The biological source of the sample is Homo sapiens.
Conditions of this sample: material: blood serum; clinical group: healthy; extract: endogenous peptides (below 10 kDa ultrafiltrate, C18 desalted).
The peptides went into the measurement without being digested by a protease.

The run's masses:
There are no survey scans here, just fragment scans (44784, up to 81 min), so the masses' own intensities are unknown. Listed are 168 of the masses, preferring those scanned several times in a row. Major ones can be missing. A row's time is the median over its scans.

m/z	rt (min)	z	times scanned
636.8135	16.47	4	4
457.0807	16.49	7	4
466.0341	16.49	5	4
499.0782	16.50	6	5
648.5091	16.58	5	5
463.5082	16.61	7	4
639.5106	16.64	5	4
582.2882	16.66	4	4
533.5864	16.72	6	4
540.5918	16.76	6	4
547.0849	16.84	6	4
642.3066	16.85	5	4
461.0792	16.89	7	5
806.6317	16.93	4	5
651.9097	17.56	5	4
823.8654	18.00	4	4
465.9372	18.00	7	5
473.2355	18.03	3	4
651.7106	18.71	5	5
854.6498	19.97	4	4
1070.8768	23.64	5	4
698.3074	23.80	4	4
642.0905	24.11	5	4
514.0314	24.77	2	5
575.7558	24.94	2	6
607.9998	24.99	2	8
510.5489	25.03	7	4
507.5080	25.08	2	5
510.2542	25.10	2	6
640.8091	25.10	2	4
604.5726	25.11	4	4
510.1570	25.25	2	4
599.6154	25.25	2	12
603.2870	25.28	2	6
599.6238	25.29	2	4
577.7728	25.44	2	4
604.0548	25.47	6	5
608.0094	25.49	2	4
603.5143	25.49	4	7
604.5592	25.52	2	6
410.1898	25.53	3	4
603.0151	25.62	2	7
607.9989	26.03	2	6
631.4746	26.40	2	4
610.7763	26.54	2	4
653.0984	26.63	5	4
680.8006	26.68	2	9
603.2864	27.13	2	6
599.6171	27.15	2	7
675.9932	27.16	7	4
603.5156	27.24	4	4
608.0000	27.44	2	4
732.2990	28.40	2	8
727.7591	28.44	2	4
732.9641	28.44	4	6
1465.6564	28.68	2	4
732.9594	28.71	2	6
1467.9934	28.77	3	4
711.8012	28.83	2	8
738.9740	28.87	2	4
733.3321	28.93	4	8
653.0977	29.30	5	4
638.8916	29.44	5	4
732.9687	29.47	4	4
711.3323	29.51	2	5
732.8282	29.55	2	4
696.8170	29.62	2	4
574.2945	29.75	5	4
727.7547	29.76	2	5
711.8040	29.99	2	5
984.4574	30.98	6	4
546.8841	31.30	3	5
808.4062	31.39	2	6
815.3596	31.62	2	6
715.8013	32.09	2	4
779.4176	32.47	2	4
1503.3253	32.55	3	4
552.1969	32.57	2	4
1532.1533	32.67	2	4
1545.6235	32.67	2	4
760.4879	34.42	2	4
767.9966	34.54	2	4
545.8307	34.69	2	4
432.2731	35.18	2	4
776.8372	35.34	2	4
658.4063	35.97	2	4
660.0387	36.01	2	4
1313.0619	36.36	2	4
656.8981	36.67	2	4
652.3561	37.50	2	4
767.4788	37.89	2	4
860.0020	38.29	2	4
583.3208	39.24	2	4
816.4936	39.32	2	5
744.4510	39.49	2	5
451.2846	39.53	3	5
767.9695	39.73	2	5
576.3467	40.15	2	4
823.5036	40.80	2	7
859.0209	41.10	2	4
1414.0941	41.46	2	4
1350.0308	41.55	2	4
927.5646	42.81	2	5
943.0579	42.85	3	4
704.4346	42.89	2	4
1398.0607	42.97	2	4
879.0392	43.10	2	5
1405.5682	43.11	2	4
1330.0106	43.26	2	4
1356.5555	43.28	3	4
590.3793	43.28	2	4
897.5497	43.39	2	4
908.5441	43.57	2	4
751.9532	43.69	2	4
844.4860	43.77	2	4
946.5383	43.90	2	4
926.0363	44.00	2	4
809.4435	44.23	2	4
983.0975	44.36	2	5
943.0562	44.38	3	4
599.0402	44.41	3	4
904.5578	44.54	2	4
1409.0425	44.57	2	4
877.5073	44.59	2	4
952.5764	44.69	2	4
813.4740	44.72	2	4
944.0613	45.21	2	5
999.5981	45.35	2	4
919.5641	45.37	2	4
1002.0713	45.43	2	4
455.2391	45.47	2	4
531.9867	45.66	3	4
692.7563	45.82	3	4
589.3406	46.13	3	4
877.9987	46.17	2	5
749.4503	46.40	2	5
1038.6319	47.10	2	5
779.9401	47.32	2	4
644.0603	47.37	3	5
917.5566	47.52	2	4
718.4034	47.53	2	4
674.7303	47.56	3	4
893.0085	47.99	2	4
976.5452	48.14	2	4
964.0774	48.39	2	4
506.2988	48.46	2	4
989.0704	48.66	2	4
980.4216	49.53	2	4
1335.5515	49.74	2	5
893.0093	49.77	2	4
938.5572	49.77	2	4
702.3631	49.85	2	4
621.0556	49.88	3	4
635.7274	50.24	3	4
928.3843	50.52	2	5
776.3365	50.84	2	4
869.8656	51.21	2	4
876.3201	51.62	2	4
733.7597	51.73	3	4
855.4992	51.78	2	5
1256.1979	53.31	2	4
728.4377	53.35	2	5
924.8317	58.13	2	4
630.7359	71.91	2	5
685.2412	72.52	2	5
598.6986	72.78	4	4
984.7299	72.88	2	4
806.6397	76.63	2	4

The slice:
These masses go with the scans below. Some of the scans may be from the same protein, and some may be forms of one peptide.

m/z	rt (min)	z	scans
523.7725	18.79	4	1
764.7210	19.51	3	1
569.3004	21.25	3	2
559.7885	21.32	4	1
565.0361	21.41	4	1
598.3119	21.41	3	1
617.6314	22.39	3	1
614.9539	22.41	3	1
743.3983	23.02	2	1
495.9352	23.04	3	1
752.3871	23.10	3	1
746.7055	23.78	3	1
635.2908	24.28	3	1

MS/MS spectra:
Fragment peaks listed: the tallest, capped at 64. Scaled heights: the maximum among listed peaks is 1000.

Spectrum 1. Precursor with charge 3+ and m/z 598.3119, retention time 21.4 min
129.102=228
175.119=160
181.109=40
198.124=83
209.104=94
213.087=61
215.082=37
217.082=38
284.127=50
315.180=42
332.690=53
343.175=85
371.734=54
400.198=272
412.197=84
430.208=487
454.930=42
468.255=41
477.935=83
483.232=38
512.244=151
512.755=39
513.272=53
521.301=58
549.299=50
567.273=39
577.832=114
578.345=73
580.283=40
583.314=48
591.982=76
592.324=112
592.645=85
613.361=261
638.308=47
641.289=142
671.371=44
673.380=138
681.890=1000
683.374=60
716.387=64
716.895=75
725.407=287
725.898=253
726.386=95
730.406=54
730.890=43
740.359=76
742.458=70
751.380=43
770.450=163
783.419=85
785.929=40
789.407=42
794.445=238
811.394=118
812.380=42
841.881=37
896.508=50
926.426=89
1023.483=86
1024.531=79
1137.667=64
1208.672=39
Peak assignments:
217.082 b2
512.244 y4
583.314 b5-17
592.645 parent-17^3+
641.289 y5
671.371 b6
730.890 y13-17^2+
740.359 y6
742.458 a7
770.450 b7
811.394 y7
926.426 y8
1023.483 y9
Interpretation: SEVRKAVPDAVESRYS (prob. 99%)
Source protein: Platelet endothelial cell adhesion molecule (PECAM1, P16284)

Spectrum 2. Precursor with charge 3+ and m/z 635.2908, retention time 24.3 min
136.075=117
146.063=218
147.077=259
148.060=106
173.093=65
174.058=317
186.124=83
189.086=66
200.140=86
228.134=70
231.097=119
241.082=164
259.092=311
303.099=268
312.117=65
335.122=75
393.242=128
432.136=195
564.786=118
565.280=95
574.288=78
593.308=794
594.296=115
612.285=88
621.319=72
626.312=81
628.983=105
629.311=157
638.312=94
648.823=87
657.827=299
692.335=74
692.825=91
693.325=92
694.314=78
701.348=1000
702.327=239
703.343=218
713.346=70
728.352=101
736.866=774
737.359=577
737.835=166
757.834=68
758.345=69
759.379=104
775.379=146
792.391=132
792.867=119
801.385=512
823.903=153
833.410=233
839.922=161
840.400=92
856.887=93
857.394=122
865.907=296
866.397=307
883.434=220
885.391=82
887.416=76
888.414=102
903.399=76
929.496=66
Peak assignments:
146.063 a1
147.077 y1
174.058 b1
200.140 internal NL-28
228.134 internal NL
231.097 internal EE-28
241.082 internal EE-18
259.092 internal EE
303.099 b2
393.242 y6^2+
432.136 b3
564.786 y10^2+
593.308 y11^2+
648.823 y12-18^2+
657.827 y12^2+
692.335 y13-18^2+
692.825 y13-17^2+
693.325 y13-17^2+ isotope
701.348 y13^2+
728.352 y14-17^2+
736.866 y14^2+
792.391 y15-18^2+
792.867 y15-17^2+
801.385 y15^2+
856.887 y16-18^2+
857.394 y16-17^2+
865.907 y16^2+
Interpretation: [Acetyl]-MEEASEGGGNDRVRNLQ (prob. 99%)
Source protein: Vesicle-associated membrane protein 8 (VAMP8, Q9BV40)

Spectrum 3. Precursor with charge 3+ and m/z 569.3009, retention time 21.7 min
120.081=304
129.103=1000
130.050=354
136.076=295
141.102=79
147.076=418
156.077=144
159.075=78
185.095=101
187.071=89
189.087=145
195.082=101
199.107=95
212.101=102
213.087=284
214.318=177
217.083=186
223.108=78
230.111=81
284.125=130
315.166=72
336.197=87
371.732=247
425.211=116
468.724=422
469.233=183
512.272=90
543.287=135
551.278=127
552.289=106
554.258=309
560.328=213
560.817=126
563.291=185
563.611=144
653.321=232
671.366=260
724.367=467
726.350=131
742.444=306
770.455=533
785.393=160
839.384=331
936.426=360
Against scan 1, the neutral mass is about 87.03 Da lighter. Recurring here: that scan's b2 and b7. Shifted by that mass: that scan's y4 to 425.211 (y3 here), y5 to 554.258 (y4 here), y6 to 653.321 (y5 here), y7 to 724.367 (y6 here), y8 to 839.384 (y7 here).
Peak assignments:
136.076 Y immonium
189.087 a2
217.083 b2
284.125 internal PDA
336.197 b6^2+
425.211 y3
468.724 y8^2+
554.258 y4
563.291 parent-18^3+
653.321 y5
724.367 y6
770.455 b7
839.384 y7
936.426 y8
Interpretation: SEVRKAVPDAVESRY (prob. 99%)
Source protein: Platelet endothelial cell adhesion molecule (PECAM1, P16284)

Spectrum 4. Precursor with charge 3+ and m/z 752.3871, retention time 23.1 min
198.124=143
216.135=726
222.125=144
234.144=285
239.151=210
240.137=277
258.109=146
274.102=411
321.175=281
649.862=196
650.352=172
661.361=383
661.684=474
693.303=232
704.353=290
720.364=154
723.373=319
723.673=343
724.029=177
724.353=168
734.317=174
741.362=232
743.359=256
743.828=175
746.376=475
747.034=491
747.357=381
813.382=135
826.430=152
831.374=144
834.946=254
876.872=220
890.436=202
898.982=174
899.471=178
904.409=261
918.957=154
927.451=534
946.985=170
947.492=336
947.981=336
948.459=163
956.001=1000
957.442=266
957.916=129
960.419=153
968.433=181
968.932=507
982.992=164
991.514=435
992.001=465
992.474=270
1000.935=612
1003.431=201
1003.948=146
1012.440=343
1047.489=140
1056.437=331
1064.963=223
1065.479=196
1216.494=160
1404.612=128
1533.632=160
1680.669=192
Peak assignments:
274.102 b3
649.862 y12^2+
723.373 y23^3+
746.376 parent-18^3+
826.430 y16-17^2+
834.946 y16^2+
898.982 y18^2+
946.985 y20-18^2+
947.492 y20-17^2+
956.001 y20^2+
982.992 y21-17^2+
991.514 y21^2+
Interpretation: SGEAGGGAGLAEAPRASERGVRLS (prob. 60%)
Source protein: Neurabin-2 (PPP1R9B, Q96SB3), if the peptide is right

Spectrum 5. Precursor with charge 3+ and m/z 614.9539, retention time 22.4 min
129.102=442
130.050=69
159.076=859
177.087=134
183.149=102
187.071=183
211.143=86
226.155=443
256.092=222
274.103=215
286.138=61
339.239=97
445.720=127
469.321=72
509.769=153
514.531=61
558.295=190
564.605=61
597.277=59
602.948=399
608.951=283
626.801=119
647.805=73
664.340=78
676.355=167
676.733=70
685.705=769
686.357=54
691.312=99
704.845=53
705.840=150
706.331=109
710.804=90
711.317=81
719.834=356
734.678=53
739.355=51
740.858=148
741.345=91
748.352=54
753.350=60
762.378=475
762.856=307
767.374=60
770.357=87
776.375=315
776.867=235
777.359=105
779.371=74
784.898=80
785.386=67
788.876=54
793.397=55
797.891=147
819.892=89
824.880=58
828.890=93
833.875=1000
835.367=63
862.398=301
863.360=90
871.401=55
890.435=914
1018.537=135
Peak assignments:
159.076 a2
177.087 y2
187.071 b2
274.103 y3-18
286.138 b3
608.951 parent-18^3+
647.805 b11^2+
705.840 y13-18^2+
706.331 y13-17^2+
711.317 b13-17^2+
719.834 b13^2+
767.374 b14-18^2+
770.357 y14-18^2+
776.375 b14^2+
779.371 y14^2+
819.892 y15-18^2+
824.880 b15-18^2+
828.890 y15^2+
833.875 b15^2+
862.398 b16^2+
Interpretation: DAVESRYSRTEGSLDGT (prob. 90%)
Source protein: Platelet endothelial cell adhesion molecule (PECAM1, P16284)

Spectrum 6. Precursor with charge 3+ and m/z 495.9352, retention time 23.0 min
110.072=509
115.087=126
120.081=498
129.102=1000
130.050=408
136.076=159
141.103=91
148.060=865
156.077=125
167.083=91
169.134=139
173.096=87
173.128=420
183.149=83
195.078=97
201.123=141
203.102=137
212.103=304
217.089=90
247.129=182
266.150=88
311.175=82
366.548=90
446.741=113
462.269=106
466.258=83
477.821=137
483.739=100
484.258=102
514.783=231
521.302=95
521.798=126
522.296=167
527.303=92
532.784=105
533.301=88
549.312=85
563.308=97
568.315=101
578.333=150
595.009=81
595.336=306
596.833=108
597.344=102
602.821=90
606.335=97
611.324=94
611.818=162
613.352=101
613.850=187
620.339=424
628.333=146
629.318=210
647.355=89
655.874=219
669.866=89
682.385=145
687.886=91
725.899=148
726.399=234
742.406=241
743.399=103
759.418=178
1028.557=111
Peak assignments:
130.050 y1-18
148.060 y1
203.102 a2
247.129 y2
462.269 b8-18^2+
514.783 b9^2+
563.308 b10^2+
611.324 b5-18
611.818 b11-17^2+
620.339 b11^2+
629.318 b5
669.866 b12^2+
742.406 b6
1028.557 b9
Interpretation: TERLELKASPNVE (prob. 99%)
Source protein: Lipopolysaccharide-responsive and beige-like anchor protein (LRBA, P50851)

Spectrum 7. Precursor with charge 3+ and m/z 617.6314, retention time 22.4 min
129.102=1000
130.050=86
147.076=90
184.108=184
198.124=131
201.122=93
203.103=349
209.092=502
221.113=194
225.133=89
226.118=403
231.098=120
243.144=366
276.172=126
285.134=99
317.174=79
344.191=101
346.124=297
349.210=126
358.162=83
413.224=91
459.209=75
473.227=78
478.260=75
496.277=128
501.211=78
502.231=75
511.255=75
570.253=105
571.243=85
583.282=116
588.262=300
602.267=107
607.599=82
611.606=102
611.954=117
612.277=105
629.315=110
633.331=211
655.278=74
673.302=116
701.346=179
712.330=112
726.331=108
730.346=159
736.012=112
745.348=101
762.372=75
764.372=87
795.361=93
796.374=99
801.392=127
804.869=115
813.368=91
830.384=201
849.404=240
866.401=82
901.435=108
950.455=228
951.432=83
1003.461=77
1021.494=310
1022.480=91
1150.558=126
Peak assignments:
203.103 y2-18
221.113 y2
225.133 b2-18
226.118 b2-17
231.098 internal TE
243.144 b2
276.172 internal FK
285.134 internal HF
317.174 y5^2+
344.191 b3
346.124 internal TED
349.210 y3
358.162 internal EDL
459.209 internal TEDL
473.227 b4
478.260 y4-18
496.277 y4
501.211 internal SEHF
511.255 y9^2+
570.253 b5-18
571.243 b5-17
588.262 b5
611.954 parent-17^3+
633.331 y5
701.346 b6
745.348 y6-17
762.372 y6
796.374 y14-17^2+
804.869 y14^2+
813.368 b7-17
830.384 b7
849.404 y7
866.401 b15^2+
901.435 b8
950.455 y8
1021.494 y9
1150.558 y10
Interpretation: NKTEDLEATSEHFKTT (prob. 99%)
Source protein: Vesicle-associated membrane protein 8 (VAMP8, Q9BV40)

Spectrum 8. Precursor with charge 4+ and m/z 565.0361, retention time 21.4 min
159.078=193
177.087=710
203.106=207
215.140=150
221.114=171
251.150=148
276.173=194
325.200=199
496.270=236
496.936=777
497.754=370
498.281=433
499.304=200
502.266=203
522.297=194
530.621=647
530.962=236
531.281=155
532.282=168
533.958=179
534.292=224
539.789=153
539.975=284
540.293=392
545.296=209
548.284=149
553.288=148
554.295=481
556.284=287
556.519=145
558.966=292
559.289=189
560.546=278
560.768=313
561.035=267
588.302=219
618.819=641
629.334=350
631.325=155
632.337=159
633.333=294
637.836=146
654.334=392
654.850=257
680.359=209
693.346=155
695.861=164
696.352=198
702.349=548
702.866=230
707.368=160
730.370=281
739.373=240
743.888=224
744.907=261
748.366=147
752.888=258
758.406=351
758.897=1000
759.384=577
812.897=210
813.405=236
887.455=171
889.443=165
Relative to scan 7, the neutral mass is about 406.24 Da heavier. Recurring here: that scan's y2, y4 and y5.
Peak assignments:
203.106 y2-18
221.114 y2
251.150 b2
325.200 b5^2+
496.270 y4
497.754 b8^2+
545.296 b9-18^2+
554.295 b9^2+
560.768 parent-17^4+
618.819 b10^2+
633.333 y5
654.334 b11^2+
695.861 b12-18^2+
696.352 b12-17^2+
707.368 y18^3+
739.373 b13-18^2+
748.366 b13^2+
812.897 b14^2+
813.405 b14^2+ isotope
Interpretation: HLRNKTEDLEATSEHFKTT (prob. 99%)
Source protein: Vesicle-associated membrane protein 8 (VAMP8, Q9BV40)

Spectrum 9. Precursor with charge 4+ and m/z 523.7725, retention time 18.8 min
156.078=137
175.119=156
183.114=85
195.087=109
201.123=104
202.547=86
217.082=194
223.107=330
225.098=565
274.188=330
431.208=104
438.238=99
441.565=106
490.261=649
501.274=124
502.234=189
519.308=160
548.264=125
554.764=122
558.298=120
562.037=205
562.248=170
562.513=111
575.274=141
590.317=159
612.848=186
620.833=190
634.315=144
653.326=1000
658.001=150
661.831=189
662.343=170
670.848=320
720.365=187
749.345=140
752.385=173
Peak assignments:
175.119 y1
183.114 internal TV-18
201.123 internal TV
217.082 internal DT
225.098 b2
274.188 y2
490.261 y4
653.326 y5
661.831 b12-18^2+
662.343 b12-17^2+
670.848 b12^2+
720.365 b13^2+
752.385 y6
Interpretation: SHKDLGKKDTETVYSEVR (prob. 90%)
Source protein: Platelet endothelial cell adhesion molecule (PECAM1, P16284)

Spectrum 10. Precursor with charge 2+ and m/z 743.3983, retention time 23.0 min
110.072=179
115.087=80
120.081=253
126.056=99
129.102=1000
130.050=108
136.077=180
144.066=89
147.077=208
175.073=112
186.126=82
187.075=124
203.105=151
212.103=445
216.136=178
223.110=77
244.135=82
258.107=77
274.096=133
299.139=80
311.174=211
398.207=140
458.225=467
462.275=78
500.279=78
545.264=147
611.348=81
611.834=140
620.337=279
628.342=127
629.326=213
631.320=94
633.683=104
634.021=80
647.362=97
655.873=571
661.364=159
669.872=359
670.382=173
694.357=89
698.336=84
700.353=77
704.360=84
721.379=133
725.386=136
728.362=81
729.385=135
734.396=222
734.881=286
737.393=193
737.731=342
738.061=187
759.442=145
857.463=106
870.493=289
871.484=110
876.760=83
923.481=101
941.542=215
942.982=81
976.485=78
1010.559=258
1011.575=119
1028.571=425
The same neutral mass as scan 6, in a different charge state and at about the same time. Shared peaks include that scan's b5, b9, b11^2+ and b12^2+.
Peak assignments:
130.050 y1-18
203.105 a2
458.225 y4
462.275 b8-18^2+
500.279 b4
545.264 y5
611.834 b11-17^2+
620.337 b11^2+
628.342 y11^2+
629.326 b5
661.364 b12-17^2+
669.872 b12^2+
725.386 b6-17
734.396 parent-18^2+
734.881 parent-17^2+
857.463 y8
870.493 b7
941.542 b8
1010.559 b9-18
1028.571 b9
Interpretation: TERLELKASPNVE (prob. 99%)
Source protein: Lipopolysaccharide-responsive and beige-like anchor protein (LRBA, P50851)

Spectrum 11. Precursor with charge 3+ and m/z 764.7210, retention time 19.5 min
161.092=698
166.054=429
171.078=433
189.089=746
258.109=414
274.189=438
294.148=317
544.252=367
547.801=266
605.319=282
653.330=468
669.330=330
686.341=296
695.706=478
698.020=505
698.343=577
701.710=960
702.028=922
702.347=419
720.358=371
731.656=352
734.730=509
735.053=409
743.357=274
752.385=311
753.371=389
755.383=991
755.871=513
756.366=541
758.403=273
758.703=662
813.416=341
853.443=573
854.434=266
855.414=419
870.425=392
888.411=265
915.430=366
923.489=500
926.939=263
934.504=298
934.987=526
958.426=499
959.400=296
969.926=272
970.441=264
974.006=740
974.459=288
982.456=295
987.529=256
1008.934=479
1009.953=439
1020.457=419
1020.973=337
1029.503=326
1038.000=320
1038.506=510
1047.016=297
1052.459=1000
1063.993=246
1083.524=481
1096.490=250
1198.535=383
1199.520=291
Compared with scan 9, the neutral mass is about 200.08 Da heavier. Recurring here: that scan's y2, y5 and y6.
Peak assignments:
274.189 y2
547.801 b10^2+
605.319 b11^2+
653.330 y5
720.358 b13^2+
752.385 y6
758.703 parent-18^3+
853.443 y7
934.504 y16^2+
1083.524 y9
1198.535 y10
Interpretation: AESHKDLGKKDTETVYSEVR (prob. 90%)
Source protein: Platelet endothelial cell adhesion molecule (PECAM1, P16284)

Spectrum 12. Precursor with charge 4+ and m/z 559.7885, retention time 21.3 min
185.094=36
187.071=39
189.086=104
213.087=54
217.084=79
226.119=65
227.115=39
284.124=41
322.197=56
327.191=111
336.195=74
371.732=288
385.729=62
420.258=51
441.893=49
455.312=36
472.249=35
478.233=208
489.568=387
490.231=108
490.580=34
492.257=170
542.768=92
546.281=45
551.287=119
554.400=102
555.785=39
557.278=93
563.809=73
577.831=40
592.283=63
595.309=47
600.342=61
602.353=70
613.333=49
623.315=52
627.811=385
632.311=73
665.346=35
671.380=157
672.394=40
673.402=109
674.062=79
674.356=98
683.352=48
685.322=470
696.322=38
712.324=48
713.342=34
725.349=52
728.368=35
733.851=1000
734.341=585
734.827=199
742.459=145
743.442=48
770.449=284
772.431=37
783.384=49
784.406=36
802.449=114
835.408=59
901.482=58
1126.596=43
Against scan 1, this peptide measures about 443.21 Da heavier. The peaks in common include scan 1's b2, b6 and b7.
Peak assignments:
187.071 y2-18
189.086 a2
213.087 internal PD
217.084 b2
284.124 internal PDA
327.191 b6-18^2+
336.195 b6^2+
385.729 b7^2+
472.249 b4
478.233 y8^2+
489.568 y13^3+
592.283 y10^2+
600.342 b5
627.811 y11^2+
671.380 b6
685.322 y12^2+
712.324 y6
733.851 y13^2+
742.459 a7
770.449 b7
783.384 y14^2+
Interpretation: SEVRKAVPDAVESRYSRTEG (prob. 99%)
Source protein: Platelet endothelial cell adhesion molecule (PECAM1, P16284)

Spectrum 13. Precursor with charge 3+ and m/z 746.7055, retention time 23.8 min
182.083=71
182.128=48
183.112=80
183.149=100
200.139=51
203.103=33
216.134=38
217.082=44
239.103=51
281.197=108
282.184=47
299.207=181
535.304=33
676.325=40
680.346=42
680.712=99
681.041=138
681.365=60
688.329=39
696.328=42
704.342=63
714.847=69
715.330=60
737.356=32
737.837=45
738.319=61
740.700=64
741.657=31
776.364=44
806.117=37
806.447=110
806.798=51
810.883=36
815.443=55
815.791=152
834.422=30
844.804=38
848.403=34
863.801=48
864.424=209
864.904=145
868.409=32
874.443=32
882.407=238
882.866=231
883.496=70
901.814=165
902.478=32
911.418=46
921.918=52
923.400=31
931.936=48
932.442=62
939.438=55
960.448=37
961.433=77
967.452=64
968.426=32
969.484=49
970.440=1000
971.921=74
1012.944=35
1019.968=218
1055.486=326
Peak assignments:
182.128 b2-18
183.112 b2-17
200.139 b2
217.082 internal ES
281.197 b3-18
282.184 b3-17
299.207 b3
714.847 y13^2+
740.700 parent-18^3+
864.424 y16^2+
921.918 y17^2+
961.433 y18-18^2+
970.440 y18^2+
1019.968 y19^2+
1055.486 y20^2+
Interpretation: KAVPDAVESRYSRTEGSLDGT (prob. 90%)
Source protein: Platelet endothelial cell adhesion molecule (PECAM1, P16284)

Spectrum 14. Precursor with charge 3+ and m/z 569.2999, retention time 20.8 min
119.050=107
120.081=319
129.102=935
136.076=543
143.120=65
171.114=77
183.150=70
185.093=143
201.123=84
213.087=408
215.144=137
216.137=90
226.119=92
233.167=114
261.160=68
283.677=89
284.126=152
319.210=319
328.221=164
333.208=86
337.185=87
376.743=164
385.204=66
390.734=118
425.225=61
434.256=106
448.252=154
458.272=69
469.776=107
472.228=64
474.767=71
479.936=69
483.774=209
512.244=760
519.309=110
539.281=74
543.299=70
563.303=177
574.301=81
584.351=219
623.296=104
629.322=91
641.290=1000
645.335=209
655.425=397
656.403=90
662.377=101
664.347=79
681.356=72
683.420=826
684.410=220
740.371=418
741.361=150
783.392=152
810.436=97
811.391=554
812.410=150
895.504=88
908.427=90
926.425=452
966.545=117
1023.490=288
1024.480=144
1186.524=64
Against scan 1, this peptide measures about 87.04 Da lighter. Recurring here: scan 1's y4, y5, y6, y7, y8 and y9. Shifted by that mass: that scan's b7 to 683.420 (b6 here).
Peak assignments:
136.076 Y immonium
171.114 internal AV
185.093 internal PD-28
201.123 a2
213.087 internal PD
283.677 b5-18^2+
284.126 internal PDA
333.208 b6-18^2+
390.734 b7^2+
448.252 b8^2+
474.767 b9-18^2+
483.774 b9^2+
512.244 y4
563.303 parent-18^3+
584.351 b5
641.290 y5
655.425 a6
683.420 b6
740.371 y6
811.391 y7
895.504 b8
908.427 y8-18
926.425 y8
966.545 b9
1023.490 y9
Interpretation: EVRKAVPDAVESRYS (prob. 99%)
Source protein: Platelet endothelial cell adhesion molecule (PECAM1, P16284)

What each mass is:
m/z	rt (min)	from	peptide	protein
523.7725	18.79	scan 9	SHKDLGKKDTETVYSEVR	PECAM1
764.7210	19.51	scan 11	AESHKDLGKKDTETVYSEVR	PECAM1
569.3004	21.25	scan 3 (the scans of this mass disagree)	SEVRKAVPDAVESRY	PECAM1
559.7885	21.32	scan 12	SEVRKAVPDAVESRYSRTEG	PECAM1
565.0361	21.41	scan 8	HLRNKTEDLEATSEHFKTT	VAMP8
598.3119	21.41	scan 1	SEVRKAVPDAVESRYS	PECAM1
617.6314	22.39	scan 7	NKTEDLEATSEHFKTT	VAMP8
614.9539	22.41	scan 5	DAVESRYSRTEGSLDGT	PECAM1
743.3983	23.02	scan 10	TERLELKASPNVE	LRBA
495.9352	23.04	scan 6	TERLELKASPNVE	LRBA
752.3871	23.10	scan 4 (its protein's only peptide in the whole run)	SGEAGGGAGLAEAPRASERGVRLS (uncertain)	PPP1R9B, if the peptide is right (rests on one peptide)
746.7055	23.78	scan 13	KAVPDAVESRYSRTEGSLDGT	PECAM1
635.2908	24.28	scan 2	[Acetyl]-MEEASEGGGNDRVRNLQ	VAMP8

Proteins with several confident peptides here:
- Scans 1, 3, 5, 9, 11, 12, 13 and 14: 8 peptides of Platelet endothelial cell adhesion molecule (PECAM1, P16284). These scans cover residues 698-738 of its 738 residues.
- Scans 2, 7 and 8: 3 peptides of Vesicle-associated membrane protein 8 (VAMP8, Q9BV40). These scans cover residues 1-17 and 43-61 of its 100 residues.